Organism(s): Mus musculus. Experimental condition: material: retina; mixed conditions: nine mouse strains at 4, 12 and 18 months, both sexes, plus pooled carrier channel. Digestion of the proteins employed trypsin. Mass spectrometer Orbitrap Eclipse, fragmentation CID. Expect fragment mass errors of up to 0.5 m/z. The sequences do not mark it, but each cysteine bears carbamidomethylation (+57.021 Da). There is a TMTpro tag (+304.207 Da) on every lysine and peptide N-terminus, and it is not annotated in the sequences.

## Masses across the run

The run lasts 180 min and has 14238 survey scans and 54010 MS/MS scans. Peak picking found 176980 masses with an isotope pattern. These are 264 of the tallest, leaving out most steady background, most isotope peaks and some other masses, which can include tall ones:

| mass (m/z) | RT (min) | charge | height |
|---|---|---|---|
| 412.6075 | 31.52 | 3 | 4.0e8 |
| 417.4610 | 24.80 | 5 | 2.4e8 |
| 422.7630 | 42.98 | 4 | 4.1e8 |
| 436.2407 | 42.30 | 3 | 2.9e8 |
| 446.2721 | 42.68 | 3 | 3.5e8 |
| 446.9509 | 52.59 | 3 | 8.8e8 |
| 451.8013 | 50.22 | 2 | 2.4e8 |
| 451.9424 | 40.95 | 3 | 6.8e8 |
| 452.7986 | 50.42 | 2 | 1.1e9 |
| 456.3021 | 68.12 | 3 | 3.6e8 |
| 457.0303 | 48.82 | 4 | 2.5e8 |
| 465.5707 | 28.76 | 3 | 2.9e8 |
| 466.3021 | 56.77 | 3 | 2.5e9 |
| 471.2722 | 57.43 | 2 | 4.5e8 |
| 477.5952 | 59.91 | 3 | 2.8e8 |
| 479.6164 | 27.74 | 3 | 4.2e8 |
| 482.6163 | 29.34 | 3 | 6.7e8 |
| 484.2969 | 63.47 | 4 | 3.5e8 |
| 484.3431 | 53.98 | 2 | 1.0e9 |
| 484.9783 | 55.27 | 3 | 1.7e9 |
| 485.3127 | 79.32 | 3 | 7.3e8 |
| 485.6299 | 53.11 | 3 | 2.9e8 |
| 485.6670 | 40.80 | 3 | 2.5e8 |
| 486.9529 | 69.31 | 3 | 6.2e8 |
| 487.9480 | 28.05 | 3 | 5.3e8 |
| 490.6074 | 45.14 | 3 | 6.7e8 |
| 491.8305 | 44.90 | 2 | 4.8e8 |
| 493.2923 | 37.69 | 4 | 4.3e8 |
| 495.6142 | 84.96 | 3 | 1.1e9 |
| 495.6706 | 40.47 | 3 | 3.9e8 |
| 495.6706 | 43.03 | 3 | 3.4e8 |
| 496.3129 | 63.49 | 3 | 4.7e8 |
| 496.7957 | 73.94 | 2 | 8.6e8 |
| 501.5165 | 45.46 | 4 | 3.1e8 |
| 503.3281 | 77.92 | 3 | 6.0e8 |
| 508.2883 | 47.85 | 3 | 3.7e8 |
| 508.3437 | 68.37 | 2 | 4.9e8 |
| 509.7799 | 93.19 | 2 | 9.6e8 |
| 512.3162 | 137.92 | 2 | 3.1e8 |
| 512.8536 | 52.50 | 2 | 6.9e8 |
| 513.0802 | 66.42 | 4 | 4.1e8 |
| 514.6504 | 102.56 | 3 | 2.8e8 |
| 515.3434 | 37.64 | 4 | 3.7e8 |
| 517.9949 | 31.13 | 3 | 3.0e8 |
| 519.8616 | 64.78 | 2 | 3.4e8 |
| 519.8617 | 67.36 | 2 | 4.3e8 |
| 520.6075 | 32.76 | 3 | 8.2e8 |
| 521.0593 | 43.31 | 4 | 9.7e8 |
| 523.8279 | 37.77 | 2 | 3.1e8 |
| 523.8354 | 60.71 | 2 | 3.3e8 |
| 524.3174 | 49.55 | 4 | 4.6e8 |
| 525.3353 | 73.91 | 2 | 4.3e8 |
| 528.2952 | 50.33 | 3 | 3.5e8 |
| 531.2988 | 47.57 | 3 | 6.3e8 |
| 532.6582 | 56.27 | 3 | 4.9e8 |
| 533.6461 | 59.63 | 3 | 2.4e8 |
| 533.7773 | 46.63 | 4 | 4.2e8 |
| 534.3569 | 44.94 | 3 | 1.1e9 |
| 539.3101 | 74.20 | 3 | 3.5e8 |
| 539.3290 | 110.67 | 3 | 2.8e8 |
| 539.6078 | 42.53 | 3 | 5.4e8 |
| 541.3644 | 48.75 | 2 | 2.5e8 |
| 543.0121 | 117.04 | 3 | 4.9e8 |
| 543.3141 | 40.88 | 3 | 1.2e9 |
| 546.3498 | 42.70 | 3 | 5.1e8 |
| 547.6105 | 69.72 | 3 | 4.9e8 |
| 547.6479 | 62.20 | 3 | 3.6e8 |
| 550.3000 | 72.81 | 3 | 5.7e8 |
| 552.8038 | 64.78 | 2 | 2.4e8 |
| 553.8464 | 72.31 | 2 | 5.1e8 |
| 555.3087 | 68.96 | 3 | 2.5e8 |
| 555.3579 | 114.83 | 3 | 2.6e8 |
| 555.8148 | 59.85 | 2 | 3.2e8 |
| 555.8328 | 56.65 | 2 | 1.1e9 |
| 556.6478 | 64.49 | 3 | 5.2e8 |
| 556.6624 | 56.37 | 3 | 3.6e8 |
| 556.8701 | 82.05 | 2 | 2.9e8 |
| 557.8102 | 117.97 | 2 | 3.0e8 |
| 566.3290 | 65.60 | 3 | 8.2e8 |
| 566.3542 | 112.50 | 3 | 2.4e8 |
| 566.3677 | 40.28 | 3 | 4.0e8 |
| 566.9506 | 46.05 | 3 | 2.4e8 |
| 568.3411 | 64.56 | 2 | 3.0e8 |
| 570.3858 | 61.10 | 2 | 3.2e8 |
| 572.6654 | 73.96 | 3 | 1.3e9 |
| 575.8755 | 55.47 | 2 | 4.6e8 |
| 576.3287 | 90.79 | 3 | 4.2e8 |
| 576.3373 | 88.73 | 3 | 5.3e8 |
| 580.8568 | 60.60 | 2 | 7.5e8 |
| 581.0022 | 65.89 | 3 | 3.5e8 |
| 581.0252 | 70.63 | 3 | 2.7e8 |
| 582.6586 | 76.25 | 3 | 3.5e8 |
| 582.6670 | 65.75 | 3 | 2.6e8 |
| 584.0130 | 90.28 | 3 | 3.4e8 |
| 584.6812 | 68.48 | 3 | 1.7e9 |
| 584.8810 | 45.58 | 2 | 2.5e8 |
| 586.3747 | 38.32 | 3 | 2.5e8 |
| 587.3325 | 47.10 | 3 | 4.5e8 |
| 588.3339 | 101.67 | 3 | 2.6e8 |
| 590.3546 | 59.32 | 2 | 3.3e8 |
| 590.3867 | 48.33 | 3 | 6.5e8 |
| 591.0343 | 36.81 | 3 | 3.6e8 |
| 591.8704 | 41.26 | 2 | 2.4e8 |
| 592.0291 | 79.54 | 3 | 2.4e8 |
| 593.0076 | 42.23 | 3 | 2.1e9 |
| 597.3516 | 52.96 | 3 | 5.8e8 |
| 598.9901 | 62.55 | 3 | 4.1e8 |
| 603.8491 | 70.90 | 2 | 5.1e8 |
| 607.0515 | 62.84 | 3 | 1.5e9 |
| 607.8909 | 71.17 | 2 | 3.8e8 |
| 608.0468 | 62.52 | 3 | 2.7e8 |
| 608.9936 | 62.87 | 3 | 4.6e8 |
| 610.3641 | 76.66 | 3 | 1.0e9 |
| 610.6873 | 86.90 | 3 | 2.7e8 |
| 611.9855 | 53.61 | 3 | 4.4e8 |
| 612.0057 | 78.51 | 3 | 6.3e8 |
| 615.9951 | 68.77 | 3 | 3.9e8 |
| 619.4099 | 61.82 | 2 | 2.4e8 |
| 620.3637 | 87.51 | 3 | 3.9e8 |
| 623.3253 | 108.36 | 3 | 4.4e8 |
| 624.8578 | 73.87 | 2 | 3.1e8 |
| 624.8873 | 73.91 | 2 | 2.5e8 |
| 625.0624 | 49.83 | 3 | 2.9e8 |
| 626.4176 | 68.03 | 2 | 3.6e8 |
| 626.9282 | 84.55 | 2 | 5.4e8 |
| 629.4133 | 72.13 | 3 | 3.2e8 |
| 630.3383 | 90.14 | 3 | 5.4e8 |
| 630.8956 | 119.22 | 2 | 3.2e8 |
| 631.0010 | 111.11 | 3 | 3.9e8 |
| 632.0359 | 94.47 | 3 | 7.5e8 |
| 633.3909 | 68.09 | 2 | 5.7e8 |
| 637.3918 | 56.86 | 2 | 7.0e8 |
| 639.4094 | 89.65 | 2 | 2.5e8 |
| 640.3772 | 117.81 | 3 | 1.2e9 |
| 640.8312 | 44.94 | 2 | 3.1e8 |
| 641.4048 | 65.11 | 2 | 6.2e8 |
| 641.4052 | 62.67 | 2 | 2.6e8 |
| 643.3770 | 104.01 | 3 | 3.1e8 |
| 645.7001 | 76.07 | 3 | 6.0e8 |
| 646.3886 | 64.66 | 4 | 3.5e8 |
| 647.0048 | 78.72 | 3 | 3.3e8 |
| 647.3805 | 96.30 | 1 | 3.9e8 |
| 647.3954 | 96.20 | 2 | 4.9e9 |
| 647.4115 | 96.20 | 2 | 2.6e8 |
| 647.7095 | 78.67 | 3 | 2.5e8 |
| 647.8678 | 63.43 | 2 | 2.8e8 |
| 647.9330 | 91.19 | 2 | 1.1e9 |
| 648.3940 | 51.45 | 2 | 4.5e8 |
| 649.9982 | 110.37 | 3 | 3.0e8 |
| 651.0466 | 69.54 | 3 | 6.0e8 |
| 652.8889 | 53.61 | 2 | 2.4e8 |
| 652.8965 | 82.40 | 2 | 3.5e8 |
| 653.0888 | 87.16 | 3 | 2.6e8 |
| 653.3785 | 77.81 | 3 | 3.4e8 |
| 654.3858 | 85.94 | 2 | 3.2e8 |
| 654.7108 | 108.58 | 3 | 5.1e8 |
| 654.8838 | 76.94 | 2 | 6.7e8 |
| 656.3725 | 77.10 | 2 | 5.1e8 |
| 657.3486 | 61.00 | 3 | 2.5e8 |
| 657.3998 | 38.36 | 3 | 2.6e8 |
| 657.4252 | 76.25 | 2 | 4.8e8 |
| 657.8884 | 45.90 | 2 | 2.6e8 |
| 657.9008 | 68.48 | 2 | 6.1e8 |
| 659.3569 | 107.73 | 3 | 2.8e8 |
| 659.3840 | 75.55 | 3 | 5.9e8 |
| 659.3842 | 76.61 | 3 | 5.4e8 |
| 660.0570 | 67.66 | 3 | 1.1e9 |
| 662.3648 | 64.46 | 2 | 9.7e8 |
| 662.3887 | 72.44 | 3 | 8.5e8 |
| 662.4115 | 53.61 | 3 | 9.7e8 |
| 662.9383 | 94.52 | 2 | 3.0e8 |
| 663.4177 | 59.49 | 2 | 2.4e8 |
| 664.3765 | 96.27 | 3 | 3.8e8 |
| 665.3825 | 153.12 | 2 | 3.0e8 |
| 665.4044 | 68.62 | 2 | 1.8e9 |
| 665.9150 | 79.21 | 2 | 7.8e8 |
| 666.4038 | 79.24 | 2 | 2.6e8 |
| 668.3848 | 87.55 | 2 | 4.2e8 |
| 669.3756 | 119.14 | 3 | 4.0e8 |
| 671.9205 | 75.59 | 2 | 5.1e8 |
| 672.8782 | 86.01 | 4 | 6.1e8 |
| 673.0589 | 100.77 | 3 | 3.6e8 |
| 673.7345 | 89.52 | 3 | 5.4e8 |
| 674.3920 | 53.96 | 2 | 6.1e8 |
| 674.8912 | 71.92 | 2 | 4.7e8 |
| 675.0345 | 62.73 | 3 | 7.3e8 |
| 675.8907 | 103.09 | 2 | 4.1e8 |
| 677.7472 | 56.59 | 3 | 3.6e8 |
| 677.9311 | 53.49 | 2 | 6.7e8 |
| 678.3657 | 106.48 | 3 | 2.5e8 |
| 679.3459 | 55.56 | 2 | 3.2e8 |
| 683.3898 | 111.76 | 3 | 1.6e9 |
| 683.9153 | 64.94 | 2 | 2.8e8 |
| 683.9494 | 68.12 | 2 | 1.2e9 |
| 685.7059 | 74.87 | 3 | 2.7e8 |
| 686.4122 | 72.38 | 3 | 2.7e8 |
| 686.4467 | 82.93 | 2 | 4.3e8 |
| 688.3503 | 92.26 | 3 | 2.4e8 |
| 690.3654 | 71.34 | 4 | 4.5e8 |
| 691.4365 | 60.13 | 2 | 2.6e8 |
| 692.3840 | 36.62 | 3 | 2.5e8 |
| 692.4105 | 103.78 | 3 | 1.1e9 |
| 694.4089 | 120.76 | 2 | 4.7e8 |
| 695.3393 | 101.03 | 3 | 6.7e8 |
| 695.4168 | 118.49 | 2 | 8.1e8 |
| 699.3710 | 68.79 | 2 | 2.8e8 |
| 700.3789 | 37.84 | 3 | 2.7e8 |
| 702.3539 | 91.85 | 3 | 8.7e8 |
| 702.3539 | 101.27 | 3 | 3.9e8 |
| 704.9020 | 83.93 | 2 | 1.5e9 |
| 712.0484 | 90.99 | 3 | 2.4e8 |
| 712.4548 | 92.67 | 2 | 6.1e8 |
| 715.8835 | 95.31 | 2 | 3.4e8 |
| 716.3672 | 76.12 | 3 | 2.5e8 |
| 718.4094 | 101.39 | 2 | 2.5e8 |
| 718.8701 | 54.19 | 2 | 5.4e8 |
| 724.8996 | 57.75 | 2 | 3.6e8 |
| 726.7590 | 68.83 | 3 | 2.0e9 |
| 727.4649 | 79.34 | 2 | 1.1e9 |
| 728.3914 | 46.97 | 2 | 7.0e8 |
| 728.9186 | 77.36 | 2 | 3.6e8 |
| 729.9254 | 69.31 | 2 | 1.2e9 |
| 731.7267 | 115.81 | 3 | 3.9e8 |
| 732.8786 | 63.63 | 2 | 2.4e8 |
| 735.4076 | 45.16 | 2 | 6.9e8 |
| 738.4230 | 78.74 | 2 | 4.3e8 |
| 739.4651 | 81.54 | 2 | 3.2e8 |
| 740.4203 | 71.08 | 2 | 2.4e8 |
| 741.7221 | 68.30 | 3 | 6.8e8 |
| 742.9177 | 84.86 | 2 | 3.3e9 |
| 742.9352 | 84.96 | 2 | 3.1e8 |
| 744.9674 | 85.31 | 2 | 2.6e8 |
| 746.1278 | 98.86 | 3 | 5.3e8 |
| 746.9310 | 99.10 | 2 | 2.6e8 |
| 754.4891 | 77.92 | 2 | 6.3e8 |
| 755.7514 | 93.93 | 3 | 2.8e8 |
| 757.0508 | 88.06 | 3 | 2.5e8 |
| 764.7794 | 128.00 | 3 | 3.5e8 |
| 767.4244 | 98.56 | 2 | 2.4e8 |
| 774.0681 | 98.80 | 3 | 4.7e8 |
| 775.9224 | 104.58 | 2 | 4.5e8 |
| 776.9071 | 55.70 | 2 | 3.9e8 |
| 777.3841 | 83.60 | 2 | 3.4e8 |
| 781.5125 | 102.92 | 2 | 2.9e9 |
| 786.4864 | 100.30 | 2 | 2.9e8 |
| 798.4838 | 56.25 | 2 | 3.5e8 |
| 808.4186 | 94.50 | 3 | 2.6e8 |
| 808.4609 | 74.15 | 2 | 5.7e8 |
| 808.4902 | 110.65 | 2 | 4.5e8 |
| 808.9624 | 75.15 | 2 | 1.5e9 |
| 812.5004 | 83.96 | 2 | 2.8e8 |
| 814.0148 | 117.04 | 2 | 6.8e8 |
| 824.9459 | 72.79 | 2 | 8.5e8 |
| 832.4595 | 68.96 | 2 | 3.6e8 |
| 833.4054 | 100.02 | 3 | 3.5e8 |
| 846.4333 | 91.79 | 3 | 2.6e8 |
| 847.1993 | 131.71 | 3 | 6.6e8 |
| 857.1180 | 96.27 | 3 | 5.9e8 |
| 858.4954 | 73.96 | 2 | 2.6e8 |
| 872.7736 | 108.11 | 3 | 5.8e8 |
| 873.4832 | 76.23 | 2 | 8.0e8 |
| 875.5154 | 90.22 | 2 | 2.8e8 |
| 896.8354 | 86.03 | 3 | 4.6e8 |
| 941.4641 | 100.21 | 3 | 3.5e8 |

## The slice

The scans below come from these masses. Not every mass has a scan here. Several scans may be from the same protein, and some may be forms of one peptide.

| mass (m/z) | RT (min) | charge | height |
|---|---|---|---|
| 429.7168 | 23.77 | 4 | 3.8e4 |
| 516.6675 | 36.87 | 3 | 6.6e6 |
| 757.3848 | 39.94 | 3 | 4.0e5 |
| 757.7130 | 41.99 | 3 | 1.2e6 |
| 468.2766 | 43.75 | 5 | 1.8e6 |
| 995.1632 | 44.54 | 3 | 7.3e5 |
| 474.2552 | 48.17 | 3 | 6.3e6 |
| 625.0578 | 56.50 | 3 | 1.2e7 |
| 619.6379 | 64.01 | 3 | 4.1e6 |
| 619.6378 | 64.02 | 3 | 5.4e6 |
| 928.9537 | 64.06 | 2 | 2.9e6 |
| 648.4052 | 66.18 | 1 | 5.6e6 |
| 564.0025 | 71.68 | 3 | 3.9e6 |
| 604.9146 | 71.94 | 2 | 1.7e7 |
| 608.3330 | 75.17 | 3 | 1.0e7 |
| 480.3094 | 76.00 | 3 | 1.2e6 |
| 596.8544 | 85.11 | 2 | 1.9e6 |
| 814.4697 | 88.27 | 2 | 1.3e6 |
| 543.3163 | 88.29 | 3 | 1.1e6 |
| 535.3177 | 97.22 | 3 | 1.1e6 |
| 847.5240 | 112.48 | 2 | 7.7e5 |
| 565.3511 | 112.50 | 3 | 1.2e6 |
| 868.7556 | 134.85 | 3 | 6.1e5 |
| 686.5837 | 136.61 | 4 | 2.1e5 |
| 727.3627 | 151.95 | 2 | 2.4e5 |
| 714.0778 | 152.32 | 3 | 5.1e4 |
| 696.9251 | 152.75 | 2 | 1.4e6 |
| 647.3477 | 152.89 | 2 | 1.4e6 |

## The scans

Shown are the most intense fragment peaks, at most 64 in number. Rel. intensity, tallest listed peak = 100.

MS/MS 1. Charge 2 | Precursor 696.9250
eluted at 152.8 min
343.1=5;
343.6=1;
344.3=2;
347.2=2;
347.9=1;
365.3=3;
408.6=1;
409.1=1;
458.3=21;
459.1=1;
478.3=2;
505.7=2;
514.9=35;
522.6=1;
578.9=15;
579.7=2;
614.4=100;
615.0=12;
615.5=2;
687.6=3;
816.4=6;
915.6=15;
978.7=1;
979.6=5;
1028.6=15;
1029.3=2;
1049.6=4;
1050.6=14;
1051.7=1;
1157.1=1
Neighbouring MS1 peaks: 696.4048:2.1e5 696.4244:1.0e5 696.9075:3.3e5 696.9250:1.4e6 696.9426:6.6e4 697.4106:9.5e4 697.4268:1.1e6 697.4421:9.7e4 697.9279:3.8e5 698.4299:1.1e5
Matched peaks: y3 = 365.3, y4 = 478.3, b4 = 687.6, b5 = 816.4, b6 = 915.6, b7 = 1028.6
Candidate: VVLAEVIQAF (confidence 90%)
From: Protein C10 (Grcc10, O35127)

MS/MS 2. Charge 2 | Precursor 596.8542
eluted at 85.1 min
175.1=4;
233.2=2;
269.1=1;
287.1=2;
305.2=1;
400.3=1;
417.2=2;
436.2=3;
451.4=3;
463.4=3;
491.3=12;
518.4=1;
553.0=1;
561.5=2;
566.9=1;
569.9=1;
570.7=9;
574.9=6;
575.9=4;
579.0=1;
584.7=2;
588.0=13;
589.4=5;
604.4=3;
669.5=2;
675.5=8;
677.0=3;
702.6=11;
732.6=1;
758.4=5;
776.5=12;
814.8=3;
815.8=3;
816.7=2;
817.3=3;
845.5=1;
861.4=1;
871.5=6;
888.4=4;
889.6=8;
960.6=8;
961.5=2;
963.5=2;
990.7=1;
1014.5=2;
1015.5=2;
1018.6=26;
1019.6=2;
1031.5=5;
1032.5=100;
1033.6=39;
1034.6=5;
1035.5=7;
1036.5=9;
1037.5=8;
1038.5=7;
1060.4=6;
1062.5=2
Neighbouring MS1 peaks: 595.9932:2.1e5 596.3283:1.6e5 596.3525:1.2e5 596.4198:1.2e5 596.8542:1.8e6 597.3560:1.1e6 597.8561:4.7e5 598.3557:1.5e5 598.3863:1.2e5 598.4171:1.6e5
Matched peaks: y1 = 175.1, y5 = 589.4, y6 = 702.6, b1 = 491.3, b2 = 604.4, b3 = 675.5, b4 = 776.5, b5 = 889.6, b6 = 1018.6, b4-18 = 758.4, b5-18 = 871.5, a1 = 463.4, parent-18^2+ = 588.0, b6 isotope = 1019.6
Candidate: WLATIER (confidence 99%)
From: Collagen alpha-1(IV) chain (Col4a1, P02463)

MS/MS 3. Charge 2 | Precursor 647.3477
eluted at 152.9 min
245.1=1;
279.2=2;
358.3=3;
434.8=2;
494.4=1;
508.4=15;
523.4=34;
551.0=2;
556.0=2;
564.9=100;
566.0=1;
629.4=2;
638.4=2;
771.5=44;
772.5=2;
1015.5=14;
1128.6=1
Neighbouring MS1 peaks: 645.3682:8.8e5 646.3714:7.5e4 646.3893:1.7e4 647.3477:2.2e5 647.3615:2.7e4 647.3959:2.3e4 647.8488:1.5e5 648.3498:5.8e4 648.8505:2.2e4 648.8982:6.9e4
Matched peaks: y2 = 279.2, y4 = 523.4, b4 = 771.5, b6 = 1015.5, b6^2+ = 508.4, b7 = 1128.6, parent-18^2+ = 638.4, b4 isotope = 772.5
Candidate: FSTMPFLF (confidence 80%); other (confidence 20%)
From: Collagen alpha-1(IV) chain (Col4a1, P02463), if the peptide is right

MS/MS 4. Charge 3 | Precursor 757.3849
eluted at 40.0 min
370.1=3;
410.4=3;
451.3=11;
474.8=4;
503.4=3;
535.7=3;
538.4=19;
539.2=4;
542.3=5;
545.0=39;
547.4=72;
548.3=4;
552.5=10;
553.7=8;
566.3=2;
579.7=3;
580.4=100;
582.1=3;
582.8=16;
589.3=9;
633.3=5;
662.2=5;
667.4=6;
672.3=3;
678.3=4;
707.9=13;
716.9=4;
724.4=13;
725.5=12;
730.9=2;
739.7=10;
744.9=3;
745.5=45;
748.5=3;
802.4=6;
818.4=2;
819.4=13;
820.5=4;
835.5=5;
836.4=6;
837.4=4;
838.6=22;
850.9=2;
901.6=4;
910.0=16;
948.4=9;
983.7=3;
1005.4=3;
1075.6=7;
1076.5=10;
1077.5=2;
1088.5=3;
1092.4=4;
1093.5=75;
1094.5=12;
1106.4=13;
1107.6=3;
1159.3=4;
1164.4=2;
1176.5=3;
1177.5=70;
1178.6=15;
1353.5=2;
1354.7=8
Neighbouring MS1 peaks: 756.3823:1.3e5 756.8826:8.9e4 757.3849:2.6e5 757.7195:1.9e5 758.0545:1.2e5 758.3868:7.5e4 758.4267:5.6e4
Matched peaks: y1 = 451.3, y2 = 552.5, y3 = 667.4, y4 = 724.4, y5 = 838.6, y8 = 1093.5, y8^2+ = 547.4, y9^2+ = 582.8, b6 = 948.4, b7 = 1005.4, b9 = 1177.5, b9^2+ = 589.3, b12^2+ = 716.9, y8-18 = 1075.6, y8-17 = 1076.5, y8-18^2+ = 538.4, b8-18 = 1088.5, b8-18^2+ = 545.0, b9-18^2+ = 580.4, b12-18^2+ = 707.9, b15-18^2+ = 850.9, b5 or y14^2+ = 819.4, y8-17 isotope = 1077.5, y8 isotope = 1094.5, b9 isotope = 1178.6
Candidate: QEAGEEGTAPSANGDTK (confidence 99%)
From: High mobility group nucleosome-binding domain-containing protein 3 (Hmgn3, Q9DCB1)

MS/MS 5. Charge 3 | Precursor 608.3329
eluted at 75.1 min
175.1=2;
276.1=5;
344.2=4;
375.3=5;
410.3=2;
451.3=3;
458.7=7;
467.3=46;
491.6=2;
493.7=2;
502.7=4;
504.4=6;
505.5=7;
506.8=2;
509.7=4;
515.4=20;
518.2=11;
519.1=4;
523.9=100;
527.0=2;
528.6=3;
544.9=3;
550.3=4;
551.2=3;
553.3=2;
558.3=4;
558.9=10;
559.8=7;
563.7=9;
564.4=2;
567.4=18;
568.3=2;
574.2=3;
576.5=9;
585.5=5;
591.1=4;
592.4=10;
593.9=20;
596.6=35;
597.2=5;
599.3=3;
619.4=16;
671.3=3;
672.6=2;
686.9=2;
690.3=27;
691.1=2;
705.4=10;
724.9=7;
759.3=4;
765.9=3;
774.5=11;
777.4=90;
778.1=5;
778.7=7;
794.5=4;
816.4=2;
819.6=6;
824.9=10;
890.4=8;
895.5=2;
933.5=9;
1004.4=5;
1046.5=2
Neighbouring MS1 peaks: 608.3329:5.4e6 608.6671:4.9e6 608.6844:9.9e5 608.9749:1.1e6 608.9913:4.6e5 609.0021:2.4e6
Matched peaks: y1 = 175.1, y2 = 276.1, y3 = 375.3, y4 = 504.4, y5 = 619.4, y6 = 690.3, y7 = 777.4, y8 = 890.4, y9^2+ = 502.7, b2 = 505.5, b3 = 592.4, b4 = 705.4, b5 = 819.6, b6 = 933.5, b6^2+ = 467.3, b7^2+ = 523.9, b8^2+ = 567.4, b11^2+ = 724.9, b12^2+ = 774.5, b13^2+ = 824.9, b9-18^2+ = 593.9, a3 = 564.4, y6 isotope = 691.1
Candidate: TVSLNNLSADEVTR (confidence 99%)
From: NADH dehydrogenase [ubiquinone] 1 alpha subcomplex subunit 2 (Ndufa2, Q9CQ75)

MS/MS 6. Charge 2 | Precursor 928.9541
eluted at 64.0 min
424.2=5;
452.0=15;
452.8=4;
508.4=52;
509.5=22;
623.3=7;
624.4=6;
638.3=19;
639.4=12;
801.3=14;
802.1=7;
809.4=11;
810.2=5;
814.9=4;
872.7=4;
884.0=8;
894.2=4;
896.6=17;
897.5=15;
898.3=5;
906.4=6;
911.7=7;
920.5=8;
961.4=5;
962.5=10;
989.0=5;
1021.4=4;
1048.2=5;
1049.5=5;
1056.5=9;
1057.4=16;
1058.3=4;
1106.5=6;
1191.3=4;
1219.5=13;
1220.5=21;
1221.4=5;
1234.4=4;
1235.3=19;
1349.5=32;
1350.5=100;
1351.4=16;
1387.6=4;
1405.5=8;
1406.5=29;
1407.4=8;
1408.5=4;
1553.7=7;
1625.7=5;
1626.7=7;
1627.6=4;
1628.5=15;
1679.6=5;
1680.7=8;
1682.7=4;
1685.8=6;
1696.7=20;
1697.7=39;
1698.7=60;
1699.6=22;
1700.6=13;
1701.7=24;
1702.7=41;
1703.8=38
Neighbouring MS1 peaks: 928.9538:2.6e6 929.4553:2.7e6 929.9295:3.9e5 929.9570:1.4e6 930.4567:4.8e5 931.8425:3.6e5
Matched peaks: y2 = 508.4, y3 = 623.3, y5 = 809.4, y6 = 896.6, y7 = 1056.5, y8 = 1219.5, y10 = 1405.5, b3 = 638.3, b4 = 801.3, b5 = 961.4, b8 = 1234.4, b9 = 1349.5, b10 = 1406.5, y10-18 = 1387.6, a1 = 424.2, y2 isotope = 509.5, y5 isotope = 810.2, b10 isotope = 1407.4
Candidate: FGEYCSGEDGK (confidence 99%)
From: Uncharacterized protein KIAA0513 (Kiaa0513, Q8R0A7)

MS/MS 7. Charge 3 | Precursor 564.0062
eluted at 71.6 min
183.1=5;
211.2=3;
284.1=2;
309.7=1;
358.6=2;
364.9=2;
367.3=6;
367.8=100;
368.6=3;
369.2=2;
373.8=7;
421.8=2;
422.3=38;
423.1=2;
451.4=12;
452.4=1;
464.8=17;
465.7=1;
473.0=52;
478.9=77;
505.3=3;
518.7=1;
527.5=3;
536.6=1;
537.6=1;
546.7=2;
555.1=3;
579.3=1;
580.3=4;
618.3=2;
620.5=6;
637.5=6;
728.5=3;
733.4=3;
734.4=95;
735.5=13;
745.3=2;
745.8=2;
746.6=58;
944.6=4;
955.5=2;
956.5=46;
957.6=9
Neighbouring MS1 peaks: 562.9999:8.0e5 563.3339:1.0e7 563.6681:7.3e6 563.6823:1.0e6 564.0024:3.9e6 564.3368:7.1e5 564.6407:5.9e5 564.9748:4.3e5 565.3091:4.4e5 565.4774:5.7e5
Matched peaks: y1 = 451.4, y2 = 580.3, y3 = 637.5, y4 = 734.4, y4^2+ = 367.8, y6 = 944.6, y6^2+ = 473.0, b2 = 505.3, b4 = 746.6, b4^2+ = 373.8, b5^2+ = 422.3, b6 = 956.5, b6^2+ = 478.9, b7^2+ = 527.5, b4-18 = 728.5, y1 isotope = 452.4, y4 isotope = 735.5, b6 isotope = 957.6
Candidate: AELQPLPGEK (confidence 99%)
From: Protein MGARP (Mgarp, Q8VI64)

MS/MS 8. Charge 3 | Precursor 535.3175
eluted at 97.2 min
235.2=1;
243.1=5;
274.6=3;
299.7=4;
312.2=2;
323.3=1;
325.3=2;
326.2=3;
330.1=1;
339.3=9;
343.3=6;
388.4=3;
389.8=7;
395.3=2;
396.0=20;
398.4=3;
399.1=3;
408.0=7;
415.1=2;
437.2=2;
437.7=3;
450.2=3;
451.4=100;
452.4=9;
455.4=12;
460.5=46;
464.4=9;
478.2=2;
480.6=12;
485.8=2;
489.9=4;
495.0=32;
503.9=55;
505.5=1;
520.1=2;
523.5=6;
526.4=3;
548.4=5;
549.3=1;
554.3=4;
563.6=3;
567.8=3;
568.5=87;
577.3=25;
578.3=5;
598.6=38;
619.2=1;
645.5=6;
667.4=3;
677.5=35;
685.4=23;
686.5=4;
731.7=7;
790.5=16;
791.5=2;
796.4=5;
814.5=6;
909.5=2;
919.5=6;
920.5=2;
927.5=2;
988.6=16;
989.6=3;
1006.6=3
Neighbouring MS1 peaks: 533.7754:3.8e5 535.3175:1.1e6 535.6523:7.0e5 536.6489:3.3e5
Matched peaks: y1 = 451.4, y2 = 598.6, y3 = 685.4, y3^2+ = 343.3, y4 = 814.5, y4^2+ = 408.0, y5^2+ = 464.4, b3 = 677.5, b3^2+ = 339.3, b4 = 790.5, b4^2+ = 396.0, b5 = 919.5, b5^2+ = 460.5, b6 = 1006.6, b6^2+ = 503.9, b7^2+ = 577.3, y3-18 = 667.4, y5-18^2+ = 455.4, b6-18 = 988.6, b6-18^2+ = 495.0, b7-18^2+ = 568.5, a1 = 437.2, y1 isotope = 452.4, y3 isotope = 686.5, b4 isotope = 791.5, b5 isotope = 920.5, b6-18 isotope = 989.6
Candidate: CLVLESFK (confidence 99%)
From: Phosphatidylinositol 4-phosphate 5-kinase type-1 gamma (Pip5k1c, O70161)

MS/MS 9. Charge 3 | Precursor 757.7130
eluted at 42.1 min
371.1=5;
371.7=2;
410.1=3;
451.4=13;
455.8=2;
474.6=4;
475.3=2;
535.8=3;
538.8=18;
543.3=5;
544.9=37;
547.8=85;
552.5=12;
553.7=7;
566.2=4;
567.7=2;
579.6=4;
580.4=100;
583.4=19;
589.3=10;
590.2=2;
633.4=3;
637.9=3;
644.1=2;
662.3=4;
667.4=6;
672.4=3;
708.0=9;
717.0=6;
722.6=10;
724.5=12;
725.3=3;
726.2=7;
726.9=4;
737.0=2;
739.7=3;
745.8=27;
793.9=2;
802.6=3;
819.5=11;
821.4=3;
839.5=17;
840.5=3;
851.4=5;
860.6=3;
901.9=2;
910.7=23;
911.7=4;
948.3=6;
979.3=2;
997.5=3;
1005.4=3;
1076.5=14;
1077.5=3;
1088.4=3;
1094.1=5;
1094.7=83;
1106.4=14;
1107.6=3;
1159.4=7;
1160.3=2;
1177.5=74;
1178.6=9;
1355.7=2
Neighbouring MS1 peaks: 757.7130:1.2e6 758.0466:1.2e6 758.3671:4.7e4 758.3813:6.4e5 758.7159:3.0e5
Relative to scan 4, this peptide measures about 0.98 Da heavier. The peaks in common include that scan's b9, b9^2+, b12^2+, y1, y2, y3, y4 and y8^2+.
Matched peaks: y1 = 451.4, y2 = 552.5, y3 = 667.4, y4 = 724.5, y5 = 839.5, y7 = 997.5, y8 = 1094.7, y8^2+ = 547.8, y9^2+ = 583.4, y12^2+ = 726.9, b3 = 633.4, b5 = 819.5, b7 = 1005.4, b8 = 1106.4, b9 = 1177.5, b9^2+ = 589.3, b10^2+ = 637.9, b12^2+ = 717.0, b15^2+ = 860.6, y5-18 = 821.4, y8-18^2+ = 538.8, b8-18^2+ = 544.9, b9-18^2+ = 580.4, b12-18^2+ = 708.0, y6 or b16^2+ = 910.7, y4 isotope = 725.3, y5 isotope = 840.5, b8 isotope = 1107.6, b9 isotope = 1178.6
Candidate: QEAGEEGTAPSAN[+0.9840]GDTK (confidence 98%)
From: High mobility group nucleosome-binding domain-containing protein 3 (Hmgn3, Q9DCB1)

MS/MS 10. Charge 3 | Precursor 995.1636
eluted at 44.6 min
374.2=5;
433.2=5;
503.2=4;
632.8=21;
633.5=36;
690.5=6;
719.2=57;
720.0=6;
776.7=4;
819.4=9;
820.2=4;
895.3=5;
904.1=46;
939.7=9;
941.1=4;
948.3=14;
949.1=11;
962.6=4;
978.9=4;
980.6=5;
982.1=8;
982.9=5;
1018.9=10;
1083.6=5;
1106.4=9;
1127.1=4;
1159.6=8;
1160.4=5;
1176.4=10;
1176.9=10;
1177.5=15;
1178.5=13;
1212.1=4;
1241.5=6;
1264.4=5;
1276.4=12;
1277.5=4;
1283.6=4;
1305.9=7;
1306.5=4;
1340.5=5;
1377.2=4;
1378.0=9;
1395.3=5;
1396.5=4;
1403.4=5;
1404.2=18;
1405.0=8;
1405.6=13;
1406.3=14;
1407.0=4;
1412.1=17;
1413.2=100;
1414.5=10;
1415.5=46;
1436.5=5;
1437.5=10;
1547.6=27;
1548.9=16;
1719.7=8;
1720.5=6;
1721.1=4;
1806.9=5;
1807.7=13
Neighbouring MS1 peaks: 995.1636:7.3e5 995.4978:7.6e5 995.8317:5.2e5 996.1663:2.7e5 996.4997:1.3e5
Against scan 9, the neutral mass is about 712.35 Da heavier. Recurring here: that scan's b3, b5, b8 and b9. Shifted by that mass, divided by the ion's charge: scan 9's y4 to 1436.5 (y10 here), y8 to 1806.9 (y14 here), y8^2+ to 904.1 (y14^2+ here), y9^2+ to 939.7 (y15^2+ here).
Matched peaks: y3 = 374.2, y4 = 503.2, y8^2+ = 632.8, y10 = 1436.5, y10^2+ = 719.2, y11^2+ = 776.7, y14 = 1806.9, y14^2+ = 904.1, y15^2+ = 939.7, y17^2+ = 1018.9, y22^2+ = 1276.4, b1 = 433.2, b3 = 633.5, b5 = 819.4, b6 = 948.3, b8 = 1106.4, b9 = 1177.5, b13 = 1547.6, b15 = 1719.7, b17^2+ = 1127.1, b18^2+ = 1176.9, b20^2+ = 1305.9, b22^2+ = 1405.6, b9-18 = 1159.6, b12-18 = 1414.5, b6 isotope = 949.1, b9-18 isotope = 1160.4, b9 isotope = 1178.5
Candidate: QEAGEEGTAPSAN[+0.9840]GDTKVEEAQR (confidence 98%)
From: High mobility group nucleosome-binding domain-containing protein 3 (Hmgn3, Q9DCB1)

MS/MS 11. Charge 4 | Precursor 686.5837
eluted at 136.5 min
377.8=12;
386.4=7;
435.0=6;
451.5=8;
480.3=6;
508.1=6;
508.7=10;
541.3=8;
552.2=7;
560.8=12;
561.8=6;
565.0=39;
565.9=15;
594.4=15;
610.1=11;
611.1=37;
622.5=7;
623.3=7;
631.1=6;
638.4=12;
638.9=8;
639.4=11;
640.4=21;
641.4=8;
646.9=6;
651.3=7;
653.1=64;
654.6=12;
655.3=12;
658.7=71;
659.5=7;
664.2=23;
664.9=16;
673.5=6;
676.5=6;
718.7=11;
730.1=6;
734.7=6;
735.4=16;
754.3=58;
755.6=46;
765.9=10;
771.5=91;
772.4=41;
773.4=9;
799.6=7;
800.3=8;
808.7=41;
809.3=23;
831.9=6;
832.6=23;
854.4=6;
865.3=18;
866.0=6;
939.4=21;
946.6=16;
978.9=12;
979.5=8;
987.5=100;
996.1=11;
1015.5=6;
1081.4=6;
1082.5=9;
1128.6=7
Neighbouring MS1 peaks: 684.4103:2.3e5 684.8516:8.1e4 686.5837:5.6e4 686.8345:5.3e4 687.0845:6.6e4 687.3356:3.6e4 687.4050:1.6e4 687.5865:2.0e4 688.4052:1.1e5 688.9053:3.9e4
Matched peaks: y4 = 480.3, y5 = 594.4, y6 = 754.3, y6^2+ = 377.8, y9 = 1081.4, y9^2+ = 541.3, y11^2+ = 655.3, y13^2+ = 808.7, y14^2+ = 865.3, b3 = 640.4, b4 = 771.5, b6 = 1015.5, b7 = 1128.6, b7^2+ = 565.0, b11^2+ = 831.9, b3-18 = 622.5, b3 isotope = 641.4, b4 isotope = 772.4
Candidate: FSTMPFLFCNINNVCNFASR (confidence 99%)
From: Collagen alpha-1(IV) chain (Col4a1, P02463)

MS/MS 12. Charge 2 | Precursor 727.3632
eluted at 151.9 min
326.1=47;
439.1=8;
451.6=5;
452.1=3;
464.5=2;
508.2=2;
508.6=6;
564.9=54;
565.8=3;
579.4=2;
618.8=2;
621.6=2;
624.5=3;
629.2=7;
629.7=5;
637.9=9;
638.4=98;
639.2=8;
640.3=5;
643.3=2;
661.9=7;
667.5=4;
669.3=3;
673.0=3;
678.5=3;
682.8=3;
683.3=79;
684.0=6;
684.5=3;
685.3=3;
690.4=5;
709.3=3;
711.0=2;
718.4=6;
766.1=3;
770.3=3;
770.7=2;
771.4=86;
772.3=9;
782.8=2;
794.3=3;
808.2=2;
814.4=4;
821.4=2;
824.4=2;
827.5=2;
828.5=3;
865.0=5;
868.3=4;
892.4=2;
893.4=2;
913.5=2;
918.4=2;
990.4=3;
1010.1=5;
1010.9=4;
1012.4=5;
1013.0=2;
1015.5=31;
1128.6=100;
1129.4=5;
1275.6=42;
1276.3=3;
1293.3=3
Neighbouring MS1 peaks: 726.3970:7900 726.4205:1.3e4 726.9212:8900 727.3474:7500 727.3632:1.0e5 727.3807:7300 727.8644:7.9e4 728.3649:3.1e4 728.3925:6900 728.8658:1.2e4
Against scan 11, this peptide measures about 1289.59 Da lighter. The peaks in common include scan 11's b4, b6 and b7.
Matched peaks: y2 = 326.1, y3 = 439.1, y5 = 683.3, y6 = 814.4, b4 = 771.4, b6 = 1015.5, b7 = 1128.6, b8 = 1275.6, parent-18^2+ = 718.4, b4 isotope = 772.3, b7 isotope = 1129.4
Candidate: FSTMPFLFC (confidence 99%)
From: Collagen alpha-1(IV) chain (Col4a1, P02463)

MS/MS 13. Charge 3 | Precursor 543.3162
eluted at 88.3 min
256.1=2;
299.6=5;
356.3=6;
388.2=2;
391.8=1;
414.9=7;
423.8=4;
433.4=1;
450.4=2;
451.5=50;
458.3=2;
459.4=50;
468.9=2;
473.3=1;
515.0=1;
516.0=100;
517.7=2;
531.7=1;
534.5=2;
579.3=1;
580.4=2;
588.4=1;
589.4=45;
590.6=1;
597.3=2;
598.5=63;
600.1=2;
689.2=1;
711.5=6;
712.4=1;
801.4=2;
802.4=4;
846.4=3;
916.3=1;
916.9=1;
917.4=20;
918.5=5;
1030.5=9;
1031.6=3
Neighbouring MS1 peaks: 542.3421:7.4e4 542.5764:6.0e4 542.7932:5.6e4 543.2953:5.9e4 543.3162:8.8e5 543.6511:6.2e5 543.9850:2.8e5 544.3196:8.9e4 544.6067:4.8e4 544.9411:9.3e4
Matched peaks: y1 = 451.5, y2^2+ = 299.6, y3 = 711.5, y3^2+ = 356.3, b4 = 846.4, b4^2+ = 423.8, b5 = 917.4, b5^2+ = 459.4, b6 = 1030.5, b6^2+ = 516.0, b7^2+ = 589.4, b4-18^2+ = 414.9, b5-18^2+ = 450.4, y7^2+ or y2 = 598.5, y3 isotope = 712.4, b5 isotope = 918.5, b6 isotope = 1031.6
Candidate: QYSYALFK (confidence 99%)
From: Potassium/sodium hyperpolarization-activated cyclic nucleotide-gated channel 1 (Hcn1, O88704) (or a close relative)

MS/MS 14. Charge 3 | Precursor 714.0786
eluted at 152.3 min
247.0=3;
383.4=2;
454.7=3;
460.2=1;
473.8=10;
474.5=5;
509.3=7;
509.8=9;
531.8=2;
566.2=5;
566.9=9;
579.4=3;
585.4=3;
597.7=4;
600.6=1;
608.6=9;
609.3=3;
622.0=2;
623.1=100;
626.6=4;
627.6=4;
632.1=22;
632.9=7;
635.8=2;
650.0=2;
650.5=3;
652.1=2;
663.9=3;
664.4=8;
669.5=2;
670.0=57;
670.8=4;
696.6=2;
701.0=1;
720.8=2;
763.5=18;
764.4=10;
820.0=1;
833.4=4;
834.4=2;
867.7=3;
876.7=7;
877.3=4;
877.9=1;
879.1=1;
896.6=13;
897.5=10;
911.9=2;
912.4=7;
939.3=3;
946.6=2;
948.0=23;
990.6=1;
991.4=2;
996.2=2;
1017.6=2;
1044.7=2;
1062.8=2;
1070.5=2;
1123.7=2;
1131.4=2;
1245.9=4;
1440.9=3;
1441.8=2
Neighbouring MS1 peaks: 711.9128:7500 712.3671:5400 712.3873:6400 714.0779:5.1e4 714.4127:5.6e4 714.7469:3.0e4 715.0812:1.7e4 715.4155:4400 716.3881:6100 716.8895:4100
Matched peaks: y2 = 247.0, y9 = 896.6, y11 = 1123.7, b5 = 833.4, b6^2+ = 473.8, b9^2+ = 623.1, b11 = 1440.9, b14^2+ = 876.7, b16^2+ = 948.0, b17^3+ = 670.0, y6-18 = 585.4, b14-18^2+ = 867.7, b5 isotope = 834.4, b11 isotope = 1441.8
Candidate: SVINDIANLPVPTIAAID (confidence 90%)
From: Methylglutaconyl-CoA hydratase, mitochondrial (Auh, Q9JLZ3)

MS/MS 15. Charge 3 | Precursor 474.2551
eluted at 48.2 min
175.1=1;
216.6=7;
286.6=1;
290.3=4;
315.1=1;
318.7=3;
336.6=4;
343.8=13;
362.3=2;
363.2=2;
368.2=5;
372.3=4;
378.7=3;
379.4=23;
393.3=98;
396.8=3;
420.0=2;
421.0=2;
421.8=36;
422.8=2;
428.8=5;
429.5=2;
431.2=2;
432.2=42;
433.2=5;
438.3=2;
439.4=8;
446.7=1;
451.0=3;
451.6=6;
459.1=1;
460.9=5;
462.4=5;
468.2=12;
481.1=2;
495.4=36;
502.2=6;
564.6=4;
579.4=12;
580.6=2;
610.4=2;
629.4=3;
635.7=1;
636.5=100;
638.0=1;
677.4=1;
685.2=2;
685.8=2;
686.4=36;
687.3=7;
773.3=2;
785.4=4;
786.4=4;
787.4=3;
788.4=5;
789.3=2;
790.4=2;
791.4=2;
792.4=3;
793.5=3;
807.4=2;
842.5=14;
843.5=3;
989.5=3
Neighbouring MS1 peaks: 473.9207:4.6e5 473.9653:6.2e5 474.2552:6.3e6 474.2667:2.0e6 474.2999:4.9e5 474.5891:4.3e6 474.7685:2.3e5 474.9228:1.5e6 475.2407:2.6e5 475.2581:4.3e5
Matched peaks: y4 = 432.2, y5 = 579.4, y5^2+ = 290.3, y6 = 636.5, y6^2+ = 318.7, y7^2+ = 368.2, y8 = 792.4, y8^2+ = 396.8, b1 = 362.3, b4 = 629.4, b5 = 686.4, b5^2+ = 343.8, b6 = 785.4, b6^2+ = 393.3, b7 = 842.5, b7^2+ = 421.8, b8 = 989.5, b8^2+ = 495.4, parent-18^3+ = 468.2, y4 isotope = 433.2, y5 isotope = 580.6, b5 isotope = 687.3, b7 isotope = 843.5
Candidate: GPP[+15.9949]GGVGFP[+15.9949]GSR (confidence 70%); other (confidence 30%)
From: Collagen alpha-1(IV) chain (Col4a1, P02463), if the peptide is right

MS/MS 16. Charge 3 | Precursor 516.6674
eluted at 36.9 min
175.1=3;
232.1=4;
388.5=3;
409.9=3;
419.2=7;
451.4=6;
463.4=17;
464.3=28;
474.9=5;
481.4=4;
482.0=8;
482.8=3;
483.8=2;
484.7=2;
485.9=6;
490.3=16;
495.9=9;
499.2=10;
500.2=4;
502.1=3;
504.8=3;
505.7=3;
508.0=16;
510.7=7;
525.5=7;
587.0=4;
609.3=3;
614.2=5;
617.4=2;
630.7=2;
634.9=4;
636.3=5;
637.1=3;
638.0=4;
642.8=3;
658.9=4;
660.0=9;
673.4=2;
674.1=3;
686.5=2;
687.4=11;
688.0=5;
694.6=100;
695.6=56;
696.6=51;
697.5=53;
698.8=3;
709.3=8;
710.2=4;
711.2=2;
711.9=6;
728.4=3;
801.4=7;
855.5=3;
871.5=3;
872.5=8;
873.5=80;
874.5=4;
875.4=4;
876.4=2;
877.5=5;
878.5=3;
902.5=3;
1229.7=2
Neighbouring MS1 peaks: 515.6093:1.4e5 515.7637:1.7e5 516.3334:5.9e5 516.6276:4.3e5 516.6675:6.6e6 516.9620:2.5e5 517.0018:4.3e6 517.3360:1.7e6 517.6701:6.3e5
Matched peaks: y1 = 451.4, y6^2+ = 502.1, y8^2+ = 587.0, b6 = 872.5
Candidate: AIGRGLQPK (confidence 30%); other (confidence 70%)
From: Filamin-A (Flna, Q8BTM8), if the peptide is right

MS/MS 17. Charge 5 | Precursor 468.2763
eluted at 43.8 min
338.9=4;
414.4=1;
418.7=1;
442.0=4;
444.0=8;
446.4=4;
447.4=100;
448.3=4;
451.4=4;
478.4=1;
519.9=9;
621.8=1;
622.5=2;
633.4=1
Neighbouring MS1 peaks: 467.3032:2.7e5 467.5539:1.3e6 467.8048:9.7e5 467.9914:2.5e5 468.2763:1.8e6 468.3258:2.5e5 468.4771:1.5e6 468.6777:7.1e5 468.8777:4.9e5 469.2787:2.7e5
Matched peaks: no assignments
Candidate: not identified

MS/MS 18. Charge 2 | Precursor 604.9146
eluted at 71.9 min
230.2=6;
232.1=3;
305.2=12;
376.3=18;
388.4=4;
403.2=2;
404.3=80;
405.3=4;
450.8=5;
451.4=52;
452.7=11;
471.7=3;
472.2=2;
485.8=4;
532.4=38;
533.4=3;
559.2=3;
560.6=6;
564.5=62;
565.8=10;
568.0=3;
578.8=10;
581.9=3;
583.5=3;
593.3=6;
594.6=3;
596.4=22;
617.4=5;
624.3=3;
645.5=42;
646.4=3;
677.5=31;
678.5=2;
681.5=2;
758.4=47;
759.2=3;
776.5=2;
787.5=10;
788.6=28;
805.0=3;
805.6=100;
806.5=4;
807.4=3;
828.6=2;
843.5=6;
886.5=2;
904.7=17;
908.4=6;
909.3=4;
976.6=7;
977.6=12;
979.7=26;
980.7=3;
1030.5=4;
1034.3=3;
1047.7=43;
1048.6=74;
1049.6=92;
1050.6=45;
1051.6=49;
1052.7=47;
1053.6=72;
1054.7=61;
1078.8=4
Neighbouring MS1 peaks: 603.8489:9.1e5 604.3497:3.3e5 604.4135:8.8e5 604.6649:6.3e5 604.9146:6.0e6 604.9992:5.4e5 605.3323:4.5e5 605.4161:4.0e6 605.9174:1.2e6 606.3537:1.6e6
Matched peaks: no assignments
Candidate: no peptide assigned

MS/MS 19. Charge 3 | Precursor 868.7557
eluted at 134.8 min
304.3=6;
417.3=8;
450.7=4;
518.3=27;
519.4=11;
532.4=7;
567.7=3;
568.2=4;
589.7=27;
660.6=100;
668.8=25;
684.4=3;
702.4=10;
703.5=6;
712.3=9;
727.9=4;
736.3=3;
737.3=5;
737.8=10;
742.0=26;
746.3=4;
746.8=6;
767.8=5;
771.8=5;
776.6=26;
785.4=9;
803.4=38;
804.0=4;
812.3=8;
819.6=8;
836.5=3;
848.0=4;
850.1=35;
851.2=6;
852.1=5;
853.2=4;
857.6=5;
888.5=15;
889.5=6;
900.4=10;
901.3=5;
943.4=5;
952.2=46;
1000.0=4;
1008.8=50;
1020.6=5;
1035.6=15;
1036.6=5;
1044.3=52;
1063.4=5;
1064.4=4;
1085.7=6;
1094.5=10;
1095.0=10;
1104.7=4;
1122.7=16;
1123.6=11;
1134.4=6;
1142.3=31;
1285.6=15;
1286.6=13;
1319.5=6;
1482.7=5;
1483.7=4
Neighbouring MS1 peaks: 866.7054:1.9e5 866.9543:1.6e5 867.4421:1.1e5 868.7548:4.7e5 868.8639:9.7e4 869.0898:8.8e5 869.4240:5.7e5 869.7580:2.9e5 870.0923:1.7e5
Matched peaks: y2 = 304.3, y3 = 417.3, y4 = 518.3, y6 = 702.4, y7 = 888.5, y8 = 1035.6, y9 = 1122.7, y10 = 1285.6, b4 = 737.3, b5 = 900.4, b6 = 1063.4, b7 = 1134.4, b9 = 1319.5, b9^2+ = 660.6, b10 = 1482.7, b10^2+ = 742.0, b11^2+ = 785.4, b13^2+ = 952.2, b14^2+ = 1008.8, b15^2+ = 1044.3, b16^2+ = 1094.5, y6-18 = 684.4, y9-18 = 1104.7, b11-18^2+ = 776.6, b12-18^2+ = 850.1, b16-18^2+ = 1085.7, b17-18^2+ = 1142.3, y4 isotope = 519.4, y6 isotope = 703.5, y7 isotope = 889.5, b5 isotope = 901.3, y8 isotope = 1036.6, b6 isotope = 1064.4, y9 isotope = 1123.6, y10 isotope = 1286.6, b10 isotope = 1483.7
Candidate: GTCNYYANAYSFWLATIER (confidence 99%)
From: Collagen alpha-1(IV) chain (Col4a1, P02463)

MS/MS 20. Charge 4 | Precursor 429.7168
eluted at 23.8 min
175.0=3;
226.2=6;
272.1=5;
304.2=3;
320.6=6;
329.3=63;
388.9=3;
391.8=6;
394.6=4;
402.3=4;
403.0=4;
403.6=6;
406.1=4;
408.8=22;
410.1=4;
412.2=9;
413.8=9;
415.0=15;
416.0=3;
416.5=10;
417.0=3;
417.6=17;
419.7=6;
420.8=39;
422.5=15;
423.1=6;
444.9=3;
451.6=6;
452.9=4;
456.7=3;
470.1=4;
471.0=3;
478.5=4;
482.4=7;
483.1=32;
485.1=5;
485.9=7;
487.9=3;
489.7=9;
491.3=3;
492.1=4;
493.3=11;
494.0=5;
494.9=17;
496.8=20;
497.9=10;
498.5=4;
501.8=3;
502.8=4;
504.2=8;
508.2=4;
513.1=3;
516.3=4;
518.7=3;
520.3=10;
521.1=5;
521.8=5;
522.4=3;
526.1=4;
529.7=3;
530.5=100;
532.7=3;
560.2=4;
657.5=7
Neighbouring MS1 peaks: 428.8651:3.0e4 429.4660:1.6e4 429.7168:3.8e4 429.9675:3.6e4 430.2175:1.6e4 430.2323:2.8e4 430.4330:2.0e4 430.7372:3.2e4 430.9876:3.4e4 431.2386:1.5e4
Matched peaks: y2 = 272.1, y4 = 560.2, b6^2+ = 494.9, b3^2+ or y5^2+ = 329.3, y9^2+ or b7^2+ = 530.5
Candidate: HSQTTEAPQCPR (confidence 85%); other (confidence 15%)
From: a variant or close relative of Collagen alpha-1(IV) chain (Col4a1, P02463)

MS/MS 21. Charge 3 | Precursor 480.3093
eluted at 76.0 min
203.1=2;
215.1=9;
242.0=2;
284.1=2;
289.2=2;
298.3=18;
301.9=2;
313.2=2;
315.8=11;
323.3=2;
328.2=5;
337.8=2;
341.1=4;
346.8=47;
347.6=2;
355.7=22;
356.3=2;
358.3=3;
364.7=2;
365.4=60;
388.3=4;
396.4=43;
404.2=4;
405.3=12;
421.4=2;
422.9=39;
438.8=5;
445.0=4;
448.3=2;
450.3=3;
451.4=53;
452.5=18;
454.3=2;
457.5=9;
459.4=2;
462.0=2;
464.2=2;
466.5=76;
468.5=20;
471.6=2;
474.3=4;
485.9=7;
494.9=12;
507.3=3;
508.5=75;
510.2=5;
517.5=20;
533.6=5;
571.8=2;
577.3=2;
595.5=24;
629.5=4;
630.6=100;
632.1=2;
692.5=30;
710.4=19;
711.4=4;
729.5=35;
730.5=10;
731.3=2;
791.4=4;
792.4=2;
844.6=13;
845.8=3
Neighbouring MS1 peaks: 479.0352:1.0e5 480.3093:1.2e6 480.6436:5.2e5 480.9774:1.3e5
Matched peaks: y1 = 451.4, y2 = 508.5, y3 = 595.5, y3^2+ = 298.3, y4 = 710.4, y4^2+ = 355.7, y5^2+ = 405.3, b2 = 517.5, b3 = 630.6, b4 = 729.5, b4^2+ = 365.4, b5 = 844.6, b5^2+ = 422.9, b6^2+ = 466.5, b7^2+ = 494.9, b6-18^2+ = 457.5, y1 isotope = 452.5, y4 isotope = 711.4, b4 isotope = 730.5
Candidate: VIIVDSGK (confidence 99%)
From: Peptidyl-prolyl cis-trans isomerase B (Ppib, P24369)

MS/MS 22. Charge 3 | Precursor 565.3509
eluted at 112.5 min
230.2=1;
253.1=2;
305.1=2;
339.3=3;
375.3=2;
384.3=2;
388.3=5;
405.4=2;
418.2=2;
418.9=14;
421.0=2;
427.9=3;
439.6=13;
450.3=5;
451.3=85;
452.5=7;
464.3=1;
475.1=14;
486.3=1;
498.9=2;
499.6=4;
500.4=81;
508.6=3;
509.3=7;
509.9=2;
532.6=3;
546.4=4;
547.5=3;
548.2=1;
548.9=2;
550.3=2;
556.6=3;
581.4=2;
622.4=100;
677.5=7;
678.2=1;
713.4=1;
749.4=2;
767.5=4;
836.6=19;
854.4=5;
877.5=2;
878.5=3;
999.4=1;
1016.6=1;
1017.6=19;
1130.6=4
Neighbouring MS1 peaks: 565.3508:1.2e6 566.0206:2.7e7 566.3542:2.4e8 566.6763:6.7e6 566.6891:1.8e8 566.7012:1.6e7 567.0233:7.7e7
Matched peaks: y1 = 451.3, y3 = 677.5, y3^2+ = 339.3, b1 = 418.2, b2 = 581.4, b4 = 767.5, b5 = 854.4, b5^2+ = 427.9, b6 = 1017.6, b6^2+ = 509.3, b7 = 1130.6, b8^2+ = 622.4, y2-18 = 546.4, b4-18 = 749.4, b5-18 = 836.6, b5-18^2+ = 418.9, b6-18^2+ = 500.4, y1 isotope = 452.5
Candidate: LYSVSYLLK (confidence 99%)
From: Filamin-A (Flna, Q8BTM8)

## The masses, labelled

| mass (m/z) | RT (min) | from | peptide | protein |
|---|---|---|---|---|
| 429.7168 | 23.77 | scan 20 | HSQTTEAPQCPR | a variant or close relative of Col4a1 |
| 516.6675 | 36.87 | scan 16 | AIGRGLQPK (only a guess) | Flna, if the peptide is right |
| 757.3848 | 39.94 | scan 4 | QEAGEEGTAPSANGDTK | Hmgn3 |
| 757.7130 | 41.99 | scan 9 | QEAGEEGTAPSAN[+0.9840]GDTK | Hmgn3 |
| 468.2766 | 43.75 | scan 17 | unlabelled | - |
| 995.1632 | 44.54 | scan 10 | QEAGEEGTAPSAN[+0.9840]GDTKVEEAQR | Hmgn3 |
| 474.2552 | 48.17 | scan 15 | GPP[+15.9949]GGVGFP[+15.9949]GSR (uncertain) | Col4a1, if the peptide is right |
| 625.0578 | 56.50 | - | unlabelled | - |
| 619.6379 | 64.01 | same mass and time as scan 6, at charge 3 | FGEYCSGEDGK | Kiaa0513 |
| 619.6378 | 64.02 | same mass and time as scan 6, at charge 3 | FGEYCSGEDGK | Kiaa0513 |
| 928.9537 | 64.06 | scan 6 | FGEYCSGEDGK | Kiaa0513 |
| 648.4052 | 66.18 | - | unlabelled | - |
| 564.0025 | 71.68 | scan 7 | AELQPLPGEK | Mgarp |
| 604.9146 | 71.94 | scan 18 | unlabelled | - |
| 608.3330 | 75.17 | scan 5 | TVSLNNLSADEVTR | Ndufa2 |
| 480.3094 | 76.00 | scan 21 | VIIVDSGK | Ppib |
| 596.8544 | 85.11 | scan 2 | WLATIER | Col4a1 |
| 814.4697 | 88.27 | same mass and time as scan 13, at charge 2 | QYSYALFK | Hcn1 (or a close relative) |
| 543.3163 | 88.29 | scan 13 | QYSYALFK | Hcn1 (or a close relative) |
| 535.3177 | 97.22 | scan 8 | CLVLESFK | Pip5k1c |
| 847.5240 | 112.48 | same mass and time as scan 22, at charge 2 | LYSVSYLLK | Flna |
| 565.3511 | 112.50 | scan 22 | LYSVSYLLK | Flna |
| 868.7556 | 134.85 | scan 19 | GTCNYYANAYSFWLATIER | Col4a1 |
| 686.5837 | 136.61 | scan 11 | FSTMPFLFCNINNVCNFASR | Col4a1 |
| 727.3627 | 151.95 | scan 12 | FSTMPFLFC | Col4a1 |
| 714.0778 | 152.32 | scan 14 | SVINDIANLPVPTIAAID | Auh |
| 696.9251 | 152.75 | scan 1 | VVLAEVIQAF | Grcc10 |
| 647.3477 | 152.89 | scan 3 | FSTMPFLF (uncertain) | Col4a1, if the peptide is right |

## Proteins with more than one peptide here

- Scans 2, 11, 12, 19 and 20: 5 peptides of Collagen alpha-1(IV) chain (Col4a1, P02463) or of its close relatives. Scans 3 and 15 may belong here too.
- Scans 4, 9 and 10: 2 peptides of High mobility group nucleosome-binding domain-containing protein 3 (Hmgn3, Q9DCB1). These scans cover residues 68-90 of its 99 residues.